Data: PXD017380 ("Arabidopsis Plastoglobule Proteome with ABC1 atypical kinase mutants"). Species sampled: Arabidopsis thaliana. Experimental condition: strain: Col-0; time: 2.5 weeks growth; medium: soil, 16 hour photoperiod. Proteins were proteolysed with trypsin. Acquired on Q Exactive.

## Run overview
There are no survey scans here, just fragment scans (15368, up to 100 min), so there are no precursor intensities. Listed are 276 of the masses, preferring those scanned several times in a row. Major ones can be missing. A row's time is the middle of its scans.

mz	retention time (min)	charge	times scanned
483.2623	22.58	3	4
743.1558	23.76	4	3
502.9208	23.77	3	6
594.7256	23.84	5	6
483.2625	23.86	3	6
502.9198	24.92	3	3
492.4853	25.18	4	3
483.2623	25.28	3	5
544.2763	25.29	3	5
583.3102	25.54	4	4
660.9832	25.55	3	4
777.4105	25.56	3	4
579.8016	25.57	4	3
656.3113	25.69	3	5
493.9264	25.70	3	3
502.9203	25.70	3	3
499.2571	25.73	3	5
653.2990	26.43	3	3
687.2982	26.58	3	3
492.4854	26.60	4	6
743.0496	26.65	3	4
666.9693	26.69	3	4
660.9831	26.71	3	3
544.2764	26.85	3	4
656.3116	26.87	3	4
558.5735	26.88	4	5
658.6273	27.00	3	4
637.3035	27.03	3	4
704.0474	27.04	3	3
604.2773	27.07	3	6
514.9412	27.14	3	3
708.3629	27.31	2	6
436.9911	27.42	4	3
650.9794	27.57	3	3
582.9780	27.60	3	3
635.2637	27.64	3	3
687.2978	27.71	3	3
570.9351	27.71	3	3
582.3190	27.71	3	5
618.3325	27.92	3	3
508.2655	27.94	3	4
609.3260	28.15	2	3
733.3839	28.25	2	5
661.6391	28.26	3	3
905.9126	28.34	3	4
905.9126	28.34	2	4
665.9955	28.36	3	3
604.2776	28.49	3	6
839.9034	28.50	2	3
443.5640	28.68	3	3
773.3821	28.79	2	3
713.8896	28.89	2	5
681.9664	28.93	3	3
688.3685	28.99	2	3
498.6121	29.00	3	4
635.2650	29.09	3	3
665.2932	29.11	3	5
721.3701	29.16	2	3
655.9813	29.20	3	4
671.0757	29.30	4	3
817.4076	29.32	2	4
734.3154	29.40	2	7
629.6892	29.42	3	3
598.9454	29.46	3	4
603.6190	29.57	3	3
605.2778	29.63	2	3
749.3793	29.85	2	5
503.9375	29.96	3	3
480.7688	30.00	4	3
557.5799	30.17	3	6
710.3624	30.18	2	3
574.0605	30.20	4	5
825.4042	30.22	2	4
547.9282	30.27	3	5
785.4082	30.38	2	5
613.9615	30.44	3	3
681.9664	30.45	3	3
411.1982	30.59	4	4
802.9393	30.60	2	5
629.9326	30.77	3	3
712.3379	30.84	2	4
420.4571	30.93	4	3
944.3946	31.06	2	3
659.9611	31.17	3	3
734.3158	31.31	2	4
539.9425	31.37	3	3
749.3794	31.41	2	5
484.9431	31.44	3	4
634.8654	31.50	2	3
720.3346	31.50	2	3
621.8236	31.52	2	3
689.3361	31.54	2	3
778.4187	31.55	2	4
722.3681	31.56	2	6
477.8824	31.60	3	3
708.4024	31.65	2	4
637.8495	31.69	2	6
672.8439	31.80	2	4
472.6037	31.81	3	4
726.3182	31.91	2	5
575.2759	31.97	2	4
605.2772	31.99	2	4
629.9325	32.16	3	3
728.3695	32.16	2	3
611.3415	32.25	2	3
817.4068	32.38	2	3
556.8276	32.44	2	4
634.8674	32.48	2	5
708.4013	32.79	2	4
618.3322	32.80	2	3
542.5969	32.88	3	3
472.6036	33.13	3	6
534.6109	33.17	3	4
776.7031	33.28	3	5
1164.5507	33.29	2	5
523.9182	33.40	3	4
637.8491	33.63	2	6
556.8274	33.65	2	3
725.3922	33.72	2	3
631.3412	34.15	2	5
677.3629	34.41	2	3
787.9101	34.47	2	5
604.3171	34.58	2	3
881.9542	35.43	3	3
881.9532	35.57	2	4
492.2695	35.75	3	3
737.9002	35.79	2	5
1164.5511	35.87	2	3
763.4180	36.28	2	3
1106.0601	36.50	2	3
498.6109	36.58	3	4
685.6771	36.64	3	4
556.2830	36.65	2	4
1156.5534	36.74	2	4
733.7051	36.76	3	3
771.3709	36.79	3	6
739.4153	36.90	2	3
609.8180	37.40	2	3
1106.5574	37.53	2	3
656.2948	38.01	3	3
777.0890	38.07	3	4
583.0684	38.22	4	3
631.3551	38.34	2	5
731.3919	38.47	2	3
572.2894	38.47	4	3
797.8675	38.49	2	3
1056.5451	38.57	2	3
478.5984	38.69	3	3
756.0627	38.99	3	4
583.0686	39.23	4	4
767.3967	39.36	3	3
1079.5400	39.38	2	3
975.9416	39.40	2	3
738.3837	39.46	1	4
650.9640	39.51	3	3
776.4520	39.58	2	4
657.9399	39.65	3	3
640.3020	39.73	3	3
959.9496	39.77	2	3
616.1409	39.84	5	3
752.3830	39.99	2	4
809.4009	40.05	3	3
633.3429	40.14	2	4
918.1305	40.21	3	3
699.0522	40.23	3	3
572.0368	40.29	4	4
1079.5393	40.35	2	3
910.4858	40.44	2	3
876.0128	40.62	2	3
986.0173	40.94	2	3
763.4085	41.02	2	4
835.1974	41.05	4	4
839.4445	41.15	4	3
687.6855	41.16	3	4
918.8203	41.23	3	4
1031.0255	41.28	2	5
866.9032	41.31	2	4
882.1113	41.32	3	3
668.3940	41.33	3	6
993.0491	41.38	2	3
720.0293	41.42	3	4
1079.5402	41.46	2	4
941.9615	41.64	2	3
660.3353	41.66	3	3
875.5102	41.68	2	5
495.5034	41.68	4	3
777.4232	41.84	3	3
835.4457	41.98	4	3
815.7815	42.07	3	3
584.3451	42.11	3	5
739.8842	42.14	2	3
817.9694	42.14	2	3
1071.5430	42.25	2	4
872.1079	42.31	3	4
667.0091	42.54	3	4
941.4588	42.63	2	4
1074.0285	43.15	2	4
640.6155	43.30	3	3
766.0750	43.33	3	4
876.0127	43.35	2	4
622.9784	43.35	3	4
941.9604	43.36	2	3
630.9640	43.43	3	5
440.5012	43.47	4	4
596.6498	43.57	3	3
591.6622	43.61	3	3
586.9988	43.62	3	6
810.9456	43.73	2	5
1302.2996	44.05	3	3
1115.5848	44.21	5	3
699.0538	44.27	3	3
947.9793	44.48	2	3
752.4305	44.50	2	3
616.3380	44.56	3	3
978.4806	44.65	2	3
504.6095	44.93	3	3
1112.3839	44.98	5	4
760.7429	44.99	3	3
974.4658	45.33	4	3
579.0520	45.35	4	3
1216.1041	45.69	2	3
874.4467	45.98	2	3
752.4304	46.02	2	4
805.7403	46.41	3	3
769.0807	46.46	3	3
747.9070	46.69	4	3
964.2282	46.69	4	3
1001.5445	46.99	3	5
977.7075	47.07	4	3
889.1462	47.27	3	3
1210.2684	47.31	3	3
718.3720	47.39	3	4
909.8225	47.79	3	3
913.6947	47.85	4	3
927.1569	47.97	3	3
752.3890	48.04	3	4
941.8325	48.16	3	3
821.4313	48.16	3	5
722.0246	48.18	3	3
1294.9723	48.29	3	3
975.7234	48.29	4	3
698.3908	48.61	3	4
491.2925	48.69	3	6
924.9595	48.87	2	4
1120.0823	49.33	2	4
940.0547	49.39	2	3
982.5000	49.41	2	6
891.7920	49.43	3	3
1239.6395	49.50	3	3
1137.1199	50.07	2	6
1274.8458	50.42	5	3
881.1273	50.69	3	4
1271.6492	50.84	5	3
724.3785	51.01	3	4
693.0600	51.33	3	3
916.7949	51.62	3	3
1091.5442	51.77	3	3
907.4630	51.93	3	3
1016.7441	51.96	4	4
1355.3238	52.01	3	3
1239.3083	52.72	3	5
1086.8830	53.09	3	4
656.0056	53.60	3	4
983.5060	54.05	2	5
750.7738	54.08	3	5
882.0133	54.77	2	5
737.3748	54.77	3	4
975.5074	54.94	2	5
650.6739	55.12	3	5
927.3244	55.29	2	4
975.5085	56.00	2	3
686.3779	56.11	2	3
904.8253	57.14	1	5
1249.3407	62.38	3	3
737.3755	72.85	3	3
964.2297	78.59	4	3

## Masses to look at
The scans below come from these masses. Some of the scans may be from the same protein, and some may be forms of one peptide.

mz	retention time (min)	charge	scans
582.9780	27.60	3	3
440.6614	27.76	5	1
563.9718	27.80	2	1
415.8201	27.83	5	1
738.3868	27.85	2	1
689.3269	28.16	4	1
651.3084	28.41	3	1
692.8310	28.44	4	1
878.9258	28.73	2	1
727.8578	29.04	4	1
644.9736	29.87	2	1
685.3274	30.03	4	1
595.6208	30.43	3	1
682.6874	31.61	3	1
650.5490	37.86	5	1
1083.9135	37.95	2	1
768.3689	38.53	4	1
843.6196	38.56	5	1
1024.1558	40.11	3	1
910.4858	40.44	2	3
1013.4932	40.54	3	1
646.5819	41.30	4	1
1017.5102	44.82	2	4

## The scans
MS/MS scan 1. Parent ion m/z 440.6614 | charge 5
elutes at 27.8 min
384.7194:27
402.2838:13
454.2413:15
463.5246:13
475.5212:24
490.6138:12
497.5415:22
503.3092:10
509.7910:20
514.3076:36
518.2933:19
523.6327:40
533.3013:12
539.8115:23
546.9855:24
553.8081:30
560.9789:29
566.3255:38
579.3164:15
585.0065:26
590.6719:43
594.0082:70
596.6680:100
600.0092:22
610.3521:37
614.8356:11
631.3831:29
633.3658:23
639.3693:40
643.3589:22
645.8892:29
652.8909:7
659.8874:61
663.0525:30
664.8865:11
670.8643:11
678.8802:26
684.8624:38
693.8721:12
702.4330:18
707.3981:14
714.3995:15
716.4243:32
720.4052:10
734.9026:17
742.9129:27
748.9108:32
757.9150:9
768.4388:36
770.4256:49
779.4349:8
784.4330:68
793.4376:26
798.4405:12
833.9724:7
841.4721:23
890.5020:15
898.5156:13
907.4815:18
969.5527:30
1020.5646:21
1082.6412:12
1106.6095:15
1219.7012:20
Explained peaks:
503.3092 y5
631.3831 y7
768.4388 y8
384.7194 y8²⁺
509.7910 y10²⁺
596.6680 y18³⁺
639.3693 y19³⁺
663.0525 y20³⁺
659.8874 b13²⁺
716.4243 b14²⁺
523.6327 b15³⁺
566.3255 b17³⁺
600.0092 b18³⁺
793.4376 y16-H2O²⁺
890.5020 b18-H2O²⁺
Proposed sequence: VLAKALRLSGGDHIHAGTVVGK
Certainty: 90%
Also possible: none in contention
Protein: Ribulose bisphosphate carboxylase large chain (rbcL, O03042)

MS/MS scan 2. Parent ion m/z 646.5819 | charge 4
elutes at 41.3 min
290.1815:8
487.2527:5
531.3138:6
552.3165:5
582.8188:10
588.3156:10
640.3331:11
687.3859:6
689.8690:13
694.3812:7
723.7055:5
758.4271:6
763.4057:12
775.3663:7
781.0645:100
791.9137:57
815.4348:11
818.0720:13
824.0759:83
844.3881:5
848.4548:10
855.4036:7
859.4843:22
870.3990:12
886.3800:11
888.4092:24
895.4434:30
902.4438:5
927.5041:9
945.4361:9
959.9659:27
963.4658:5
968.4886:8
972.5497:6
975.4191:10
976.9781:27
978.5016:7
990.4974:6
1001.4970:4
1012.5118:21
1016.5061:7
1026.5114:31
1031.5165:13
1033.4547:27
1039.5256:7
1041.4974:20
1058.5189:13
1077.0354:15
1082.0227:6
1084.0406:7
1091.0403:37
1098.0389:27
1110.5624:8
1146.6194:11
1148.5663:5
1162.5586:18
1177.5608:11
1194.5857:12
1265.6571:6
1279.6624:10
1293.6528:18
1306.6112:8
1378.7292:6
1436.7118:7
Explained peaks:
582.8188 y9²⁺
1279.6624 y10
640.3331 y10²⁺
1378.7292 y11
689.8690 y11²⁺
763.4057 y12²⁺
791.9137 y13²⁺
848.4548 y14²⁺
781.0645 y20³⁺
824.0759 y21³⁺
888.4092 b8
1001.4970 b9
1058.5189 b10
1016.5061 b18²⁺
1098.0389 b19²⁺
1146.6194 y9-H2O
870.3990 b8-H2O
1041.4974 b10-NH3
Proposed sequence: LEGDRESTLGFVDLLRDDYVE(+14.02)K
Certainty: 75%
Also possible: none in contention
Protein: Ribulose bisphosphate carboxylase large chain (rbcL, O03042), if the peptide is right

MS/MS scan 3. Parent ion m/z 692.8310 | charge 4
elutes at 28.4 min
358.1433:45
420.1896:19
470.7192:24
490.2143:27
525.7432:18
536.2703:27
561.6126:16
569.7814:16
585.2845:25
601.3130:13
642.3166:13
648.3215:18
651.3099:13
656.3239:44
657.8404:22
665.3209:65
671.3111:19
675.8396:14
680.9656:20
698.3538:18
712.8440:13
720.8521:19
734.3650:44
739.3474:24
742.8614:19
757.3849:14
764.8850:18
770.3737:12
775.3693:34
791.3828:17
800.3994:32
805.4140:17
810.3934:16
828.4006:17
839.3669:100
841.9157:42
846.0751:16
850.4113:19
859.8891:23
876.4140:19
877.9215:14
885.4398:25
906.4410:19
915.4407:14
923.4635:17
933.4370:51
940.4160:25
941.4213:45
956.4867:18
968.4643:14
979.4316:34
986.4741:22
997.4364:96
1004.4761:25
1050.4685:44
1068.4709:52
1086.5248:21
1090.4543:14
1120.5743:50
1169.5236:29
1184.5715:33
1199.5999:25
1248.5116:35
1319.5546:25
Explained peaks:
536.2703 y4
665.3209 y5
839.3669 y6
420.1896 y6²⁺
940.4160 y7
997.4364 y8
1068.4709 y9
1169.5236 y10
569.7814 b11²⁺
651.3099 b12²⁺
764.8850 b14²⁺
800.3994 b15²⁺
775.3693 y6-CH4SO
876.4140 y7-CH4SO
933.4370 y8-CH4SO
979.4316 y8-H2O
490.2143 y8-H2O²⁺
1004.4761 y9-CH4SO
1050.4685 y9-H2O
525.7432 y9-H2O²⁺
968.4643 y17-NH3²⁺
642.3166 b12-H2O²⁺
791.3828 b15-H2O²⁺
841.9157 b16-H2O²⁺
877.9215 b17-NH3²⁺
906.4410 b18-NH3²⁺
Proposed sequence: SQAETGEIKGHYLNATAGTC(+71.04)EEM(+15.99)IK
Certainty: 20%
Also possible: SQAETGEIKGHYLNATAGTC(+71.04)EEM(+15.99)LK - 20%
Protein: Ribulose bisphosphate carboxylase large chain (rbcL, O03042), if the peptide is right

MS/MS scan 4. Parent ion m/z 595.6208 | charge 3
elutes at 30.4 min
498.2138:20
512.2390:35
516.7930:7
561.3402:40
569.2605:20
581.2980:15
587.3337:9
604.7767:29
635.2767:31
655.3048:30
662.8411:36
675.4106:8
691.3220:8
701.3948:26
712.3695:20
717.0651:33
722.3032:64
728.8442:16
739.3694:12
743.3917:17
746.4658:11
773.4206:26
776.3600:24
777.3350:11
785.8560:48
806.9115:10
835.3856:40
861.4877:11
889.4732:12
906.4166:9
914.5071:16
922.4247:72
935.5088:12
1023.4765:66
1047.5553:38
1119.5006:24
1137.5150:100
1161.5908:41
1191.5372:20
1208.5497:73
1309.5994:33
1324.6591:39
Explained peaks:
498.2138 y3
635.2767 y4
722.3032 y5
835.3856 y6
922.4247 y7
1023.4765 y8
512.2390 y8²⁺
1137.5150 y9
569.2605 y9²⁺
1208.5497 y10
604.7767 y10²⁺
1309.5994 y11
655.3048 y11²⁺
728.8442 y12²⁺
785.8560 y14²⁺
1119.5006 y9-H2O
1191.5372 y10-NH3
777.3350 y14-NH3²⁺
Proposed sequence: LTGGFTANTSLSHYC(+57.02)R
Certainty: 99%
Also possible: none in contention
Protein: Ribulose bisphosphate carboxylase large chain (rbcL, O03042)

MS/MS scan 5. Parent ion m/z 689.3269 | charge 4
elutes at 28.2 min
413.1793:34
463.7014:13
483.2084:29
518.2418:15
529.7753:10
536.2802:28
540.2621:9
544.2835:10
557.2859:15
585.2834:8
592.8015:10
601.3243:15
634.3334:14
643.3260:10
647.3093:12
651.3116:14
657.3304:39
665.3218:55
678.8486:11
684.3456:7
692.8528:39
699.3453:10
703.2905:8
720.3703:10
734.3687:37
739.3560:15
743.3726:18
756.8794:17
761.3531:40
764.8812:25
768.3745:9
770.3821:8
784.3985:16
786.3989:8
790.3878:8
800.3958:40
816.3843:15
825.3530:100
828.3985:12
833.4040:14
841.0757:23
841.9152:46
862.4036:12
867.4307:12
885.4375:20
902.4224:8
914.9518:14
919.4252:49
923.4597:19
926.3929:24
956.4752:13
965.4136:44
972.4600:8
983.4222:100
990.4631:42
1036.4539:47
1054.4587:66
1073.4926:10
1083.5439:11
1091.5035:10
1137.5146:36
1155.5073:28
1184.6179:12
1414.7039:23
Explained peaks:
536.2802 y4
665.3218 y5
825.3530 y6
413.1793 y6²⁺
926.3929 y7
463.7014 y7²⁺
983.4222 y8
1054.4587 y9
1155.5073 y10
703.2905 b7
816.3843 b8
651.3116 b12²⁺
1414.7039 b13
764.8812 b14²⁺
800.3958 b15²⁺
914.9518 b18²⁺
601.3243 y5-CH4SO
647.3093 y5-H2O
761.3531 y6-CH4SO
862.4036 y7-CH4SO
919.4252 y8-CH4SO
965.4136 y8-H2O
483.2084 y8-H2O²⁺
990.4631 y9-CH4SO
1036.4539 y9-H2O
1091.5035 y10-CH4SO
699.3453 b13-NH3²⁺
841.9152 b16-H2O²⁺
956.4752 b19-H2O²⁺
Proposed sequence: SQAETGEIKGHYLNATAGTC(+57.02)EEM(+15.99)IK
Certainty: 50%
Also possible: SQAETGEIKGHYLNATAGTC(+57.02)EEM(+15.99)LK - 50%
Protein: Ribulose bisphosphate carboxylase large chain (rbcL, O03042)

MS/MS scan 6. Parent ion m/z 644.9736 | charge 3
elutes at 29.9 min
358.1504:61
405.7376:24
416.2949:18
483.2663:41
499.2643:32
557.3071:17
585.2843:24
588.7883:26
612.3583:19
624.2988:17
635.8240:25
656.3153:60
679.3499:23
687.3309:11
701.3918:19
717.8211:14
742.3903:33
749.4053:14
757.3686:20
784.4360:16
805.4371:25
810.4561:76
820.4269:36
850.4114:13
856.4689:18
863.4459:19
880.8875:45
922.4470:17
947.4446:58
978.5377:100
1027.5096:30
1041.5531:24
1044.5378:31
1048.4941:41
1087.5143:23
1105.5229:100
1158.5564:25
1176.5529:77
Explained peaks:
416.2949 y3
947.4446 y7
1048.4941 y8
1105.5229 y9
1176.5529 y10
588.7883 y10²⁺
358.1504 b3
585.2843 b5
656.3153 b6
757.3686 b7
1087.5143 y9-H2O
1158.5564 y10-H2O
Proposed sequence: GHYLNATAGTC(+57.02)E(-18.01)EMIKR
Certainty: 30%
Also possible: GHYLNATAGTC(+57.02)E(-18.01)EMLKR - 30%; GHYLNATAGTC(+57.02)EE(-18.01)MIKR - 30%
Protein: Ribulose bisphosphate carboxylase large chain (rbcL, O03042) (or a close relative)

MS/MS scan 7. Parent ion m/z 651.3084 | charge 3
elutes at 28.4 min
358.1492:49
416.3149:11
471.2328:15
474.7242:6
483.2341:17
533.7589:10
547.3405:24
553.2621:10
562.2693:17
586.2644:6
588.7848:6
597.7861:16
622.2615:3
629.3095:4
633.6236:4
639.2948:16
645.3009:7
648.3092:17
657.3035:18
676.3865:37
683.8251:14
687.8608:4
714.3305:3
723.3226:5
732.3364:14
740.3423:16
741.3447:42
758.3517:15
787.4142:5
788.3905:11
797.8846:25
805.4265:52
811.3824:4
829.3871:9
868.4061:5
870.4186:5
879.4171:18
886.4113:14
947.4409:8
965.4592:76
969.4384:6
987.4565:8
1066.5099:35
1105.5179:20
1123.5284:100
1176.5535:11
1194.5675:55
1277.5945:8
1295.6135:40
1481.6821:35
Explained peaks:
547.3405 y4
676.3865 y5
805.4265 y6
965.4592 y7
483.2341 y7²⁺
1066.5099 y8
533.7589 y8²⁺
1123.5284 y9
562.2693 y9²⁺
1194.5675 y10
597.7861 y10²⁺
1295.6135 y11
648.3092 y11²⁺
683.8251 y12²⁺
1481.6821 y13
741.3447 y13²⁺
797.8846 y14²⁺
879.4171 y15²⁺
358.1492 b3
471.2328 b4
586.2644 b5
657.3035 b6
758.3517 b7
829.3871 b8
886.4113 b9
987.4565 b10
787.4142 y6-H2O
788.3905 y6-NH3
947.4409 y7-H2O
474.7242 y7-NH3²⁺
1105.5179 y9-H2O
553.2621 y9-H2O²⁺
1176.5535 y10-H2O
588.7848 y10-H2O²⁺
1277.5945 y11-H2O
732.3364 y13-H2O²⁺
870.4186 y15-H2O²⁺
639.2948 b6-H2O
740.3423 b7-H2O
811.3824 b8-H2O
868.4061 b9-H2O
969.4384 b10-H2O
629.3095 a6
645.3009 precursor-H2O³⁺
Proposed sequence: GHYLN(+0.98)ATAGTC(+57.02)EEMIKR
Certainty: 50%
Also possible: GHYLN(+0.98)ATAGTC(+57.02)EEMLKR - 50%
Protein: Ribulose bisphosphate carboxylase large chain (rbcL, O03042) (or a close relative)

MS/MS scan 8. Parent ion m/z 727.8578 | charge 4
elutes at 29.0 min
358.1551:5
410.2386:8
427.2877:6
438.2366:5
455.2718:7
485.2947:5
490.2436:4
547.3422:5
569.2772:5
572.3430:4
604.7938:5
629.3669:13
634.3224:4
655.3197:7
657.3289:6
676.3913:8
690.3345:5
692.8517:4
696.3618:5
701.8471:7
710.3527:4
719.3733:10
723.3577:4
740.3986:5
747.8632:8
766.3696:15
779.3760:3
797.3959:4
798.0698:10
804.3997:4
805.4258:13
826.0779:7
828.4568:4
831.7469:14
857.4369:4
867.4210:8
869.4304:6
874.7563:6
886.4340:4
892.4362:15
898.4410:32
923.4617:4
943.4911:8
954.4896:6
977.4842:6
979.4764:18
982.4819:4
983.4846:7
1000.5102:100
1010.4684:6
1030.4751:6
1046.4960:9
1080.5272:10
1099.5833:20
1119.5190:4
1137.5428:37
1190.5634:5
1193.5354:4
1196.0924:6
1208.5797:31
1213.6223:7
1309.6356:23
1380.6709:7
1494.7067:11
Explained peaks:
547.3422 y4
676.3913 y5
805.4258 y6
979.4764 y7
490.2436 y7²⁺
1080.5272 y8
1137.5428 y9
569.2772 y9²⁺
1208.5797 y10
604.7938 y10²⁺
1309.6356 y11
655.3197 y11²⁺
1380.6709 y12
1494.7067 y13
747.8632 y13²⁺
804.3997 y14²⁺
798.0698 y21³⁺
831.7469 y22³⁺
874.7563 y23³⁺
898.4410 y24³⁺
886.4340 b17²⁺
1119.5190 y9-H2O
1190.5634 y10-H2O
983.4846 b10-H2O
723.3577 precursor-H2O⁴⁺
358.1551 GHY internal
Proposed sequence: SQAETGEIKGHYLNATAGTC(+71.04)EEMIKR
Certainty: 45%
Also possible: SQAETGEIKGHYLNATAGTC(+71.04)EEMLKR - 45%
Protein: Ribulose bisphosphate carboxylase large chain (rbcL, O03042)

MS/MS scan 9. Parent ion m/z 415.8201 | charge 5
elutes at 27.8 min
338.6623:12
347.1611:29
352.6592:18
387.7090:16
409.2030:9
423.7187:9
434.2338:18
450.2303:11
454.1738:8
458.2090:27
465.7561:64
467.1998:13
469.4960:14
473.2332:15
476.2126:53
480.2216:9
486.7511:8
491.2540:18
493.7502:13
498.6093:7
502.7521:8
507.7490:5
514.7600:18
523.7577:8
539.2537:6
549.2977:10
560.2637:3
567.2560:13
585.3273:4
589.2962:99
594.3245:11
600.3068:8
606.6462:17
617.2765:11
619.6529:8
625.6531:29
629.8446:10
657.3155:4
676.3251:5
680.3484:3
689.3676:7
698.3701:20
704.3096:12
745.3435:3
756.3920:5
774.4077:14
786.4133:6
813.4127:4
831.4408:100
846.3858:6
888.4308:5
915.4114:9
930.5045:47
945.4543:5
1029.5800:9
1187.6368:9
Explained peaks:
347.1611 y3
476.2126 y4
589.2962 y5
774.4077 y6
387.7090 y6²⁺
831.4408 y7
930.5045 y8
465.7561 y8²⁺
1029.5800 y9
1187.6368 y11
594.3245 y11²⁺
629.8446 y12²⁺
698.3701 y13²⁺
549.2977 y15³⁺
606.6462 y17³⁺
625.6531 y18³⁺
567.2560 b6
680.3484 b7
409.2030 b8²⁺
888.4308 b9
945.4543 b10
473.2332 b10²⁺
523.7577 b11²⁺
756.3920 y6-H2O
813.4127 y7-H2O
585.3273 y11-H2O²⁺
689.3676 y13-H2O²⁺
Proposed sequence: LSGGDHIHAGTVVGK(+57.02)LEGDR
Certainty: 90%
Also possible: none in contention
Protein: Ribulose bisphosphate carboxylase large chain (rbcL, O03042)

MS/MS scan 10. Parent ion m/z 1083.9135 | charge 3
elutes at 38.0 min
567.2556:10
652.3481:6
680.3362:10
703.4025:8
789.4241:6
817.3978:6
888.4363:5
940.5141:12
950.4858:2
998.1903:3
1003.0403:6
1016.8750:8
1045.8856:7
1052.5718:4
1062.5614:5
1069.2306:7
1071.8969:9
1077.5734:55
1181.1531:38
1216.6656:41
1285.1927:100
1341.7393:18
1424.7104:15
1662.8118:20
Explained peaks:
703.4025 y12²⁺
789.4241 y14²⁺
1003.0403 y18²⁺
1052.5718 y19²⁺
1181.1531 y22²⁺
1216.6656 y23²⁺
1285.1927 y24²⁺
1341.7393 y25²⁺
1016.8750 y29³⁺
1045.8856 y30³⁺
567.2556 b6
680.3362 b7
817.3978 b8
888.4363 b9
1424.7104 b28²⁺
652.3481 a7
1077.5734 precursor-H2O³⁺
Proposed sequence: LSGGDHIHAGTVVGKLEGDRESTLGFVDLLR at M+1
Certainty: 90%
Also possible: none in contention
Protein: Ribulose bisphosphate carboxylase large chain (rbcL, O03042)

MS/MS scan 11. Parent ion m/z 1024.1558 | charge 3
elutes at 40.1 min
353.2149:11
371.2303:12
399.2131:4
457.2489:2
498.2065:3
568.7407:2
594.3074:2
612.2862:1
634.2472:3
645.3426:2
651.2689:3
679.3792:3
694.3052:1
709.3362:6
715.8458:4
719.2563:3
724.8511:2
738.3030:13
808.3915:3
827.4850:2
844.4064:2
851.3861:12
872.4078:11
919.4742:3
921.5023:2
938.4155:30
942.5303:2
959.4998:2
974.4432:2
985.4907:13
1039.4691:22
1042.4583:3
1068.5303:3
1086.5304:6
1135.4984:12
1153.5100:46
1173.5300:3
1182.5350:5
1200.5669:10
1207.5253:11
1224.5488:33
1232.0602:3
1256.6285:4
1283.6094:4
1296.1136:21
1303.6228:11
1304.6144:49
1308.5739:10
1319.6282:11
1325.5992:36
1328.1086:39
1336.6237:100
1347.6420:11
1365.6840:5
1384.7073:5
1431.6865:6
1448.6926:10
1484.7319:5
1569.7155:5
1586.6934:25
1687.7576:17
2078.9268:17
Explained peaks:
498.2065 y3
651.2689 y4
738.3030 y5
851.3861 y6
938.4155 y7
1039.4691 y8
1153.5100 y9
1224.5488 y10
1325.5992 y11
1586.6934 y14
1687.7576 y15
2078.9268 y18
1336.6237 y23²⁺
1484.7319 b13
1448.6926 b26²⁺
634.2472 y4-NH3
1135.4984 y9-H2O
568.7407 y9-NH3²⁺
1207.5253 y10-NH3
1308.5739 y11-NH3
1304.6144 y23-CH4SO²⁺
1328.1086 y23-NH3²⁺
1365.6840 b12-H2O
457.2489 PIVM(+15.99) internal
594.3074 PIVM(+15.99)H internal
709.3362 PIVM(+15.99)HD internal
Proposed sequence: ELGVPIVM(+15.99)HDYLTGGFTANTSLSH(+15.99)YC(+57.02)R
Certainty: 80%
Also possible: ELGVPIVMH(+15.99)DYLTGGFTANTSLSH(+15.99)YC(+57.02)R - 5%
Protein: Ribulose bisphosphate carboxylase large chain (rbcL, O03042)

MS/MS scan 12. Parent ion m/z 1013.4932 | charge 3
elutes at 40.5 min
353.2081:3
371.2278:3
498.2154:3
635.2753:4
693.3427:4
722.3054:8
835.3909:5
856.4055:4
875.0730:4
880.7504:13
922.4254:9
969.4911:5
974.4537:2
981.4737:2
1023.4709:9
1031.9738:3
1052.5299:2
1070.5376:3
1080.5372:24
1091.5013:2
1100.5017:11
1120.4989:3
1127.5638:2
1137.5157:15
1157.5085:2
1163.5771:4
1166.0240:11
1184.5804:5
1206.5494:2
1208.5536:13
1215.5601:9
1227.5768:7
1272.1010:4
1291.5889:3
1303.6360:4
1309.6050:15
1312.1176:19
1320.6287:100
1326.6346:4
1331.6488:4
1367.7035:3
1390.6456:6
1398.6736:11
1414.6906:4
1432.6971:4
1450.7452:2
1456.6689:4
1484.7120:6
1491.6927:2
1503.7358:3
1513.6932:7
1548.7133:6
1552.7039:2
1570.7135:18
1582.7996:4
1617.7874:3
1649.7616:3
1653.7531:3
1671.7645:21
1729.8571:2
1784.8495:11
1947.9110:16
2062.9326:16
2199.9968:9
Compared with scan 4, the neutral mass is about 1253.62 Da heavier. Recurring here: that scan's y4, y5, y6, y7, y8, y9, y10 and y11.
Explained peaks:
498.2154 y3
635.2753 y4
722.3054 y5
835.3909 y6
922.4254 y7
1023.4709 y8
1137.5157 y9
1208.5536 y10
1309.6050 y11
1456.6689 y12
1513.6932 y13
1570.7135 y14
1671.7645 y15
1784.8495 y16
1947.9110 y17
974.4537 y17²⁺
2062.9326 y18
1031.9738 y18²⁺
2199.9968 y19
1100.5017 y19²⁺
1166.0240 y20²⁺
1215.5601 y21²⁺
1272.1010 y22²⁺
1320.6287 y23²⁺
1398.6736 y25²⁺
1367.7035 b12
1582.7996 b15
1729.8571 b16
1120.4989 y9-NH3
1291.5889 y11-H2O
1552.7039 y14-H2O
1653.7531 y15-H2O
1091.5013 y19-H2O²⁺
1157.5085 y20-NH3²⁺
1206.5494 y21-H2O²⁺
1312.1176 y23-NH3²⁺
1450.7452 b13-H2O
693.3427 PIVMHD internal
Proposed sequence: ELGVPIVMHDYLTGGFTANTSLSHYC(+57.02)R
Certainty: 99%
Also possible: none in contention
Protein: Ribulose bisphosphate carboxylase large chain (rbcL, O03042)

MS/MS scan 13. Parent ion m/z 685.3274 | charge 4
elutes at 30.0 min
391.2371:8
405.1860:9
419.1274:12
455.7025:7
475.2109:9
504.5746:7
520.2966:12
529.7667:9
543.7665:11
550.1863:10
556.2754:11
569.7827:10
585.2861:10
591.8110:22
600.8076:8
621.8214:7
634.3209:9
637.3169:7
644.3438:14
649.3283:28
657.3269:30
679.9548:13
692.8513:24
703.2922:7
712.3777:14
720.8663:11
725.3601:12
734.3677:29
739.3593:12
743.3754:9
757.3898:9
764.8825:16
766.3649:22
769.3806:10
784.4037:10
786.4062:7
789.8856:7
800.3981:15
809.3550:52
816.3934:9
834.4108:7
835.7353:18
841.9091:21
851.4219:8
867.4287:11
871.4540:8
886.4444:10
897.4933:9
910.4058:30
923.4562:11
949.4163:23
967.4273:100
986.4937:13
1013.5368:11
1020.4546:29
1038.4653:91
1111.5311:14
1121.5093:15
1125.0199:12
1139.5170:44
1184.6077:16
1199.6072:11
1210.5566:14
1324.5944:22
Explained peaks:
391.2371 y3
649.3283 y5
809.3550 y6
405.1860 y6²⁺
910.4058 y7
455.7025 y7²⁺
967.4273 y8
1038.4653 y9
1139.5170 y10
1210.5566 y11
1324.5944 y12
1111.5311 y20²⁺
703.2922 b7
816.3934 b8
569.7827 b11²⁺
764.8825 b14²⁺
800.3981 b15²⁺
886.4444 b17²⁺
949.4163 y8-H2O
475.2109 y8-H2O²⁺
1020.4546 y9-H2O
1121.5093 b11-NH3
841.9091 b16-H2O²⁺
419.1274 C(+57.02)EE internal
Proposed sequence: SQAETGEIKGHYLNATAGTC(+57.02)EEMIK
Certainty: 50%
Also possible: SQAETGEIKGHYLNATAGTC(+57.02)EEMLK - 50%
Protein: Ribulose bisphosphate carboxylase large chain (rbcL, O03042)

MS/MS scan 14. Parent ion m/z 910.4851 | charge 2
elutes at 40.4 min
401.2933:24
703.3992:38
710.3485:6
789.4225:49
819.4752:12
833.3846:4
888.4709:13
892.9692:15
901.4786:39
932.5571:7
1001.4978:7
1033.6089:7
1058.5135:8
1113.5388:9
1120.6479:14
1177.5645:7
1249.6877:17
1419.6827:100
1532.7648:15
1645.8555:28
Explained peaks:
401.2933 y3
819.4752 y7
932.5571 y8
1033.6089 y9
1120.6479 y10
1249.6877 y11
703.3992 y12²⁺
789.4225 y14²⁺
1001.4978 b9
1058.5135 b10
1419.6827 b13
710.3485 b13²⁺
1532.7648 b14
1645.8555 b15
901.4786 precursor-H2O²⁺
Proposed sequence: LEGDRESTLGFVDLLR
Certainty: 99%
Also possible: none in contention
Protein: Ribulose bisphosphate carboxylase large chain (rbcL, O03042)

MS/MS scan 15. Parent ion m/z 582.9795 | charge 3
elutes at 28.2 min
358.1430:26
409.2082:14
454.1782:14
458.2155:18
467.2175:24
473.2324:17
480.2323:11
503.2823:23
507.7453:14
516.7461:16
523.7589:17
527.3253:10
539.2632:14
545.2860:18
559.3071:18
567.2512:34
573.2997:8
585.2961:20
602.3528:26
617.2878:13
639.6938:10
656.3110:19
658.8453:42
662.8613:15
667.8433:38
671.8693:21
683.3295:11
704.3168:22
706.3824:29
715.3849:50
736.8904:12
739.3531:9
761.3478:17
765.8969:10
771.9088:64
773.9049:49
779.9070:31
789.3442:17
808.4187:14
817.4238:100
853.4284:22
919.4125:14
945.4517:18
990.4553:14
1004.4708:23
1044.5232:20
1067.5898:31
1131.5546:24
Against scan 9, this peptide measures about 328.15 Da lighter. The peaks in common include that scan's b6, b8²⁺, b10, b10²⁺ and b11²⁺. Moved by the same mass: scan 9's y7 to 503.2823 (y5 here), y8 to 602.3528 (y6 here).
Explained peaks:
503.2823 y5
602.3528 y6
1067.5898 y11
773.9049 y16²⁺
817.4238 y17²⁺
545.2860 y17³⁺
567.2512 b6
409.2082 b8²⁺
945.4517 b10
473.2324 b10²⁺
523.7589 b11²⁺
573.2997 b12²⁺
715.3849 b15²⁺
771.9088 b16²⁺
736.8904 y15-NH3²⁺
808.4187 y17-H2O²⁺
706.3824 b15-H2O²⁺
539.2632 a6
Proposed sequence: LSGGDHIHAGTVVGKLEG
Certainty: 99%
Also possible: none in contention
Protein: Ribulose bisphosphate carboxylase large chain (rbcL, O03042)

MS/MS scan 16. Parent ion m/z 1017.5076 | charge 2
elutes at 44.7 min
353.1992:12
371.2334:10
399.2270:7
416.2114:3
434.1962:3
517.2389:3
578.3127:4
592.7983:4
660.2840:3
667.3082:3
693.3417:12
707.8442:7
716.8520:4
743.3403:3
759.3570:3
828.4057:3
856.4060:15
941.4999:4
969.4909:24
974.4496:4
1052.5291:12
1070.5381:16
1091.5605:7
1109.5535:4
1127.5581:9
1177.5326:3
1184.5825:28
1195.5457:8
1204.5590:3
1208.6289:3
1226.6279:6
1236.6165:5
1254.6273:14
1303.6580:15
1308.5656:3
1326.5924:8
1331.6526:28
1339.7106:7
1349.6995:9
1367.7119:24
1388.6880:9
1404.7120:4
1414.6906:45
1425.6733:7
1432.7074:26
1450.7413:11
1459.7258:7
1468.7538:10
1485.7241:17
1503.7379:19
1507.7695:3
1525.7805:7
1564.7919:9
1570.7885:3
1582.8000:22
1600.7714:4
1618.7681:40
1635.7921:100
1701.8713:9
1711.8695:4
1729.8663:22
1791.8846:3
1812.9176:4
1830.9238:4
Against scan 12, the neutral mass is about 1004.46 Da lighter. The peaks in common include scan 12's b12, b15 and b16. Moved by the same mass: scan 12's y15 to 667.3082 (y7 here), y19 to 1195.5457 (y11 here).
Explained peaks:
667.3082 y7
1195.5457 y11
1326.5924 y12
1635.7921 y15
1791.8846 y17
399.2270 b4
1091.5605 b10
1254.6273 b11
1367.7119 b12
1468.7538 b13
1525.7805 b14
1582.8000 b15
1729.8663 b16
1830.9238 b17
1177.5326 y11-H2O
1308.5656 y12-H2O
1618.7681 y15-NH3
1236.6165 b11-H2O
1349.6995 b12-H2O
1450.7413 b13-H2O
1507.7695 b14-H2O
1564.7919 b15-H2O
1711.8695 b16-H2O
1812.9176 b17-H2O
371.2334 a4
1226.6279 a11
1339.7106 a12
1701.8713 a16
578.3127 PIVMH internal
693.3417 PIVMHD internal
Proposed sequence: ELGVPIVMHDYLTGGFTAN
Certainty: 99%
Also possible: none in contention
Protein: Ribulose bisphosphate carboxylase large chain (rbcL, O03042)

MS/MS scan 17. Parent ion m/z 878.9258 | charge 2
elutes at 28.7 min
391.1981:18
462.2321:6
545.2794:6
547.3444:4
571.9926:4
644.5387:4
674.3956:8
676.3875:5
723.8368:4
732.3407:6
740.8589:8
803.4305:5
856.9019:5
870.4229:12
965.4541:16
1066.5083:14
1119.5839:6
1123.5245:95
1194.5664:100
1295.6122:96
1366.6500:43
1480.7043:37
Explained peaks:
547.3444 y4
676.3875 y5
965.4541 y7
1066.5083 y8
1123.5245 y9
1194.5664 y10
1295.6122 y11
1366.6500 y12
1480.7043 y13
740.8589 y13²⁺
391.1981 b3
462.2321 b4
732.3407 y13-NH3²⁺
545.2794 b5-H2O
870.4229 precursor-NH3²⁺
Proposed sequence: YLNATAGTC(+57.02)EEMIKR
Certainty: 50%
Also possible: YLNATAGTC(+57.02)EEMLKR - 50%
Protein: Ribulose bisphosphate carboxylase large chain (rbcL, O03042) (or a close relative)

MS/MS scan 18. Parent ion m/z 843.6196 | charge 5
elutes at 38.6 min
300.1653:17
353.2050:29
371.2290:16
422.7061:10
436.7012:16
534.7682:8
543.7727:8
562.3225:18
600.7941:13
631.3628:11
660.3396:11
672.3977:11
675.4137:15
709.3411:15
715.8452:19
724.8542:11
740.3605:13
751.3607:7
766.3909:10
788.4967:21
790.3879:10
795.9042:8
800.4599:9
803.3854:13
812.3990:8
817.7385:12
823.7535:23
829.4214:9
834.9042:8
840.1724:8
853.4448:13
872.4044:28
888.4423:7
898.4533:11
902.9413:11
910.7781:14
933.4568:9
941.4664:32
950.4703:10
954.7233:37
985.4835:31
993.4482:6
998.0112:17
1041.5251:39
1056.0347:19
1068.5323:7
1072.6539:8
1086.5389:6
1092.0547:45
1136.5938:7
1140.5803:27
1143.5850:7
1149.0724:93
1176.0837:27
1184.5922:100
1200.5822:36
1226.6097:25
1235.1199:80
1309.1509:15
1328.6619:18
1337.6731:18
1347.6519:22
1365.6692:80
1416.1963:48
Explained peaks:
562.3225 y4
675.4137 y5
788.4967 y6
1072.6539 y9
672.3977 y11²⁺
829.4214 y13²⁺
941.4664 y15²⁺
998.0112 y16²⁺
1041.5251 y17²⁺
1092.0547 y18²⁺
1149.0724 y19²⁺
766.3909 y19³⁺
1184.5922 y20²⁺
1235.1199 y21²⁺
823.7535 y21³⁺
1365.6692 y24²⁺
910.7781 y24³⁺
1416.1963 y25²⁺
1176.0837 y20-NH3²⁺
1226.6097 y21-NH3²⁺
1328.6619 y23-NH3²⁺
950.4703 b18-H2O²⁺
709.3411 PIVM(+15.99)HD internal
Proposed sequence: ELGVPIVM(+15.99)HDYLTGGFTANTSLSHYC(+47.98)RDNGLLLHIHR
Certainty: 30%
Also possible: none in contention
Protein: Ribulose bisphosphate carboxylase large chain (rbcL, O03042), if the peptide is right

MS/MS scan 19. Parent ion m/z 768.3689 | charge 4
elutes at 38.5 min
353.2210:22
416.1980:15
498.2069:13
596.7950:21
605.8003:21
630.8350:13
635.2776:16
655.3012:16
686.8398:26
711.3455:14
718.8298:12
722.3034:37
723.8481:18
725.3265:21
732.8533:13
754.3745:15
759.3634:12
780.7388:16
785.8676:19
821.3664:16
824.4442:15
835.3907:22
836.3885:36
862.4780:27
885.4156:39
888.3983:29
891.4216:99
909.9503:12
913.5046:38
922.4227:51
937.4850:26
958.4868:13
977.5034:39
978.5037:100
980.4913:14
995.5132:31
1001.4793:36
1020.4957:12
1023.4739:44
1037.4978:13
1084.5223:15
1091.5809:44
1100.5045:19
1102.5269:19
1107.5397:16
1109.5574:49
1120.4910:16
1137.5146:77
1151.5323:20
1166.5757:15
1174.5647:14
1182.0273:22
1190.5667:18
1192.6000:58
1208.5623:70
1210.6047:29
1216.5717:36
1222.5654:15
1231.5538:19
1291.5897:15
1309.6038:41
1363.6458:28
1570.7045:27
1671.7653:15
Relative to scan 12, the neutral mass is about 31.99 Da heavier. Recurring here: that scan's y7, y8, y9, y10, y11, y14, y15 and y19²⁺. Moved by the same mass, divided by the ion's charge: that scan's y20²⁺ to 1182.0273, y21²⁺ to 1231.5538.
Explained peaks:
498.2069 y3
635.2776 y4
722.3034 y5
835.3907 y6
922.4227 y7
1023.4739 y8
1137.5146 y9
1208.5623 y10
1309.6038 y11
655.3012 y11²⁺
1570.7045 y14
785.8676 y14²⁺
1671.7653 y15
836.3885 y15²⁺
1100.5045 y19²⁺
1182.0273 y20²⁺
1231.5538 y21²⁺
821.3664 y21³⁺
891.4216 y23³⁺
1120.4910 y9-NH3
1190.5667 y10-H2O
1291.5897 y11-H2O
1222.5654 y21-H2O²⁺
958.4868 b18-H2O²⁺
1166.5757 b22-NH3²⁺
Proposed sequence: ELGVPIVM(+31.99)HDYLTGGFTANTSLSHYC(+57.02)R
Certainty: 85%
Also possible: none in contention
Protein: Ribulose bisphosphate carboxylase large chain (rbcL, O03042)

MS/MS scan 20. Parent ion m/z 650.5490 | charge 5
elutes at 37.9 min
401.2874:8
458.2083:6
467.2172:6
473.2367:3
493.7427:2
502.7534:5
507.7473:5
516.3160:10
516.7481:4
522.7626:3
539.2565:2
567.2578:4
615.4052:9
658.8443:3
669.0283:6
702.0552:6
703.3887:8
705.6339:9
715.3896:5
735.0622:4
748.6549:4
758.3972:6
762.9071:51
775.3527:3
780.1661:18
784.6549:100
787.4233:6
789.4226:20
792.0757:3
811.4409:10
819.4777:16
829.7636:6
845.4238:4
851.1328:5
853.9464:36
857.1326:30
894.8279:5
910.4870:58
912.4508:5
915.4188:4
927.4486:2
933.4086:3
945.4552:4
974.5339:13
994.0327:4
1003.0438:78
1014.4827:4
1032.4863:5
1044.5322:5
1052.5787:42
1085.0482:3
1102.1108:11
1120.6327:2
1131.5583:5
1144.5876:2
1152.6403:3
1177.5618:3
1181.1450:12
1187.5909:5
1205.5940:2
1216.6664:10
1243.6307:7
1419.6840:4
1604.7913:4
Relative to scan 9, this peptide measures about 1173.64 Da heavier. Shared peaks include that scan's b6, b10 and b10²⁺. Moved by the same mass, divided by the ion's charge: scan 9's y6²⁺ to 974.5339 (y17²⁺ here), y8²⁺ to 1052.5787 (y19²⁺ here), y11²⁺ to 1181.1450 (y22²⁺ here), y12²⁺ to 1216.6664 (y23²⁺ here).
Explained peaks:
401.2874 y3
516.3160 y4
819.4777 y7
1120.6327 y10
703.3887 y12²⁺
789.4226 y14²⁺
853.9464 y15²⁺
910.4870 y16²⁺
974.5339 y17²⁺
1003.0438 y18²⁺
669.0283 y18³⁺
1052.5787 y19²⁺
702.0552 y19³⁺
1102.1108 y20²⁺
1152.6403 y21²⁺
1181.1450 y22²⁺
1216.6664 y23²⁺
811.4409 y23³⁺
857.1326 y24³⁺
894.8279 y25³⁺
567.2578 b6
945.4552 b10
473.2367 b10²⁺
715.3896 b15²⁺
829.7636 b25³⁺
845.4238 y15-NH3²⁺
994.0327 y18-H2O²⁺
927.4486 b10-H2O
539.2565 a6
Proposed sequence: LSGGDHIHAGTVVGKLEGDRESTLGFVDLLR
Certainty: 99%
Also possible: none in contention
Protein: Ribulose bisphosphate carboxylase large chain (rbcL, O03042)

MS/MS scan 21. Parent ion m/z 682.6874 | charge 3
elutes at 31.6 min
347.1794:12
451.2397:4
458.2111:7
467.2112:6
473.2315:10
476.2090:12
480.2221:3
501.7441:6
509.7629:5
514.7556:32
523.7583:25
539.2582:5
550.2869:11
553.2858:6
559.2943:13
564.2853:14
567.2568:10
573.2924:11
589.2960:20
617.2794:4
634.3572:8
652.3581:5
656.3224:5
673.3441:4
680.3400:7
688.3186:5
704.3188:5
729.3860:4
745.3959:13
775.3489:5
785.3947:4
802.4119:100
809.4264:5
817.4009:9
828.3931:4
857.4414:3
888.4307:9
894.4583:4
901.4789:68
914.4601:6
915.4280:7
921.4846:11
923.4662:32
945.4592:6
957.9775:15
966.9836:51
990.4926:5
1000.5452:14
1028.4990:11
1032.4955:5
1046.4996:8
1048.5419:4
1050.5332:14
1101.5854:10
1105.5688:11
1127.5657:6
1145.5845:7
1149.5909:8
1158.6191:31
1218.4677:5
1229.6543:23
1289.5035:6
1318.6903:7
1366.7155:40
Relative to scan 9, the neutral mass is about 29.02 Da lighter. Shared peaks include scan 9's b6, b7, b9, b10, b10²⁺, b11²⁺, y4 and y5. Moved by the same mass, divided by the ion's charge: scan 9's y6 to 745.3959, y7 to 802.4119, y8 to 901.4789, y8²⁺ to 451.2397, y9 to 1000.5452.
Explained peaks:
476.2090 y4
589.2960 y5
745.3959 y6
802.4119 y7
901.4789 y8
451.2397 y8²⁺
1000.5452 y9
1101.5854 y10
1158.6191 y11
1229.6543 y12
1366.7155 y13
923.4662 y18²⁺
966.9836 y19²⁺
567.2568 b6
680.3400 b7
817.4009 b8
888.4307 b9
945.4592 b10
473.2315 b10²⁺
1046.4996 b11
523.7583 b11²⁺
1145.5845 b12
573.2924 b12²⁺
729.3860 b15²⁺
785.3947 y7-NH3
857.4414 y16-H2O²⁺
914.4601 y18-H2O²⁺
957.9775 y19-H2O²⁺
1028.4990 b11-H2O
514.7556 b11-H2O²⁺
1127.5657 b12-H2O
564.2853 b12-H2O²⁺
539.2582 a6
Proposed sequence: LSGGDHIHAGTVVGK(+27.99)LEGDR
Certainty: 90%
Also possible: none in contention
Protein: Ribulose bisphosphate carboxylase large chain (rbcL, O03042)

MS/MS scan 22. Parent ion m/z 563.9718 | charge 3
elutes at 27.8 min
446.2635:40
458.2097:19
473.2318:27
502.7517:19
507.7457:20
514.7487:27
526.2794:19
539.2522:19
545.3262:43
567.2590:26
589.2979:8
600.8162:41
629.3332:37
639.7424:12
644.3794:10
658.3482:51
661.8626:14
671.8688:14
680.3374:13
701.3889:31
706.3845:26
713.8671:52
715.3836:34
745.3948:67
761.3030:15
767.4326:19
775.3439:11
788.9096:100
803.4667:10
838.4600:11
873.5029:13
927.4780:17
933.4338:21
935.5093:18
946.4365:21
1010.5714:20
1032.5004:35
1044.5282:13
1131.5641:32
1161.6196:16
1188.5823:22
Relative to scan 15, the neutral mass is about 57.02 Da lighter. The peaks in common include scan 15's b6, b10²⁺ and b15²⁺. Shifted by that mass, divided by the ion's charge: that scan's y5 to 446.2635 (y4 here), y6 to 545.3262 (y5 here), y11 to 1010.5714 (y10 here), y16²⁺ to 745.3948 (y15²⁺ here), y17²⁺ to 788.9096 (y16²⁺ here).
Explained peaks:
446.2635 y4
545.3262 y5
873.5029 y9
1010.5714 y10
745.3948 y15²⁺
788.9096 y16²⁺
526.2794 y16³⁺
567.2590 b6
680.3374 b7
473.2318 b10²⁺
715.3836 b15²⁺
514.7487 b11-H2O²⁺
706.3845 b15-H2O²⁺
Proposed sequence: LSGGDHIHAGTVVGKLE
Certainty: 99%
Also possible: none in contention
Protein: Ribulose bisphosphate carboxylase large chain (rbcL, O03042)

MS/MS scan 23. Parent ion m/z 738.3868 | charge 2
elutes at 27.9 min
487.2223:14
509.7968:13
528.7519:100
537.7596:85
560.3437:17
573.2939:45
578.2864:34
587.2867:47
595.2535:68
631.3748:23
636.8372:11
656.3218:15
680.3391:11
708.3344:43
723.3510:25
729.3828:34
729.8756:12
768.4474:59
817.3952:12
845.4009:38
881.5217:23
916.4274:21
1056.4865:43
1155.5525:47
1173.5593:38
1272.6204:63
Against scan 1, this peptide measures about 723.51 Da lighter. The peaks in common include that scan's y7, y8 and y10²⁺.
Explained peaks:
560.3437 y6
631.3748 y7
768.4474 y8
881.5217 y9
509.7968 y10²⁺
595.2535 b6
708.3344 b7
845.4009 b8
916.4274 b9
487.2223 b10²⁺
537.7596 b11²⁺
1173.5593 b12
587.2867 b12²⁺
1272.6204 b13
1056.4865 b11-H2O
528.7519 b11-H2O²⁺
1155.5525 b12-H2O
578.2864 b12-H2O²⁺
656.3218 b14-H2O²⁺
680.3391 a7
817.3952 a8
729.3828 precursor-H2O²⁺
729.8756 precursor-NH3²⁺
Proposed sequence: (+27.99)-LSGGDHIHAGTVVGK
Certainty: 70%
Also possible: LS(+27.99)GGDHIHAGTVVGK - 20%
Protein: Ribulose bisphosphate carboxylase large chain (rbcL, O03042)

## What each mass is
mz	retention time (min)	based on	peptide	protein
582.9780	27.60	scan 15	LSGGDHIHAGTVVGKLEG	rbcL
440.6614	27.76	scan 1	VLAKALRLSGGDHIHAGTVVGK	rbcL
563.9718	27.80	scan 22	LSGGDHIHAGTVVGKLE	rbcL
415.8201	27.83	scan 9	LSGGDHIHAGTVVGK(+57.02)LEGDR	rbcL
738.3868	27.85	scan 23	(+27.99)-LSGGDHIHAGTVVGK (site uncertain)	rbcL
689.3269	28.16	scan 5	SQAETGEIKGHYLNATAGTC(+57.02)EEM(+15.99)IK (I or L uncertain)	rbcL
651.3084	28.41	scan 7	GHYLN(+0.98)ATAGTC(+57.02)EEMIKR (I or L uncertain)	rbcL (or a close relative)
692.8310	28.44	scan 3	SQAETGEIKGHYLNATAGTC(+71.04)EEM(+15.99)IK (only a guess)	rbcL, if the peptide is right
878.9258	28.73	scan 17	YLNATAGTC(+57.02)EEMIKR (I or L uncertain)	rbcL (or a close relative)
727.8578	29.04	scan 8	SQAETGEIKGHYLNATAGTC(+71.04)EEMIKR (I or L uncertain)	rbcL
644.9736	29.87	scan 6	GHYLNATAGTC(+57.02)E(-18.01)EMIKR (site uncertain)	rbcL (or a close relative)
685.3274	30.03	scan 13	SQAETGEIKGHYLNATAGTC(+57.02)EEMIK (I or L uncertain)	rbcL
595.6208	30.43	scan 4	LTGGFTANTSLSHYC(+57.02)R	rbcL
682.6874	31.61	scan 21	LSGGDHIHAGTVVGK(+27.99)LEGDR	rbcL
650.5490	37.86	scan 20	LSGGDHIHAGTVVGKLEGDRESTLGFVDLLR	rbcL
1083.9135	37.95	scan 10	LSGGDHIHAGTVVGKLEGDRESTLGFVDLLR at M+1	rbcL
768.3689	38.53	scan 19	ELGVPIVM(+31.99)HDYLTGGFTANTSLSHYC(+57.02)R	rbcL
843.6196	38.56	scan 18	ELGVPIVM(+15.99)HDYLTGGFTANTSLSHYC(+47.98)RDNGLLLHIHR (only a guess)	rbcL, if the peptide is right
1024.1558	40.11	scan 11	ELGVPIVM(+15.99)HDYLTGGFTANTSLSH(+15.99)YC(+57.02)R (site uncertain)	rbcL
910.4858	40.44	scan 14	LEGDRESTLGFVDLLR	rbcL
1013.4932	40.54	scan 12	ELGVPIVMHDYLTGGFTANTSLSHYC(+57.02)R	rbcL
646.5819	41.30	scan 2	LEGDRESTLGFVDLLRDDYVE(+14.02)K (uncertain)	rbcL, if the peptide is right
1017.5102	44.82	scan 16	ELGVPIVMHDYLTGGFTAN	rbcL

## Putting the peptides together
- Scans 1, 4, 5, 6, 7, 8, 9, 10, 11, 12, 13, 14, 15, 16, 17, 19, 20, 21, 22 and 23: 14 peptides of Ribulose bisphosphate carboxylase large chain (rbcL, O03042). These scans cover residues 228-253, 259-285 and 313-350 of its 479 residues. 2 of the peptides could also come from a close relative. Scans 2, 3 and 18 may belong here too.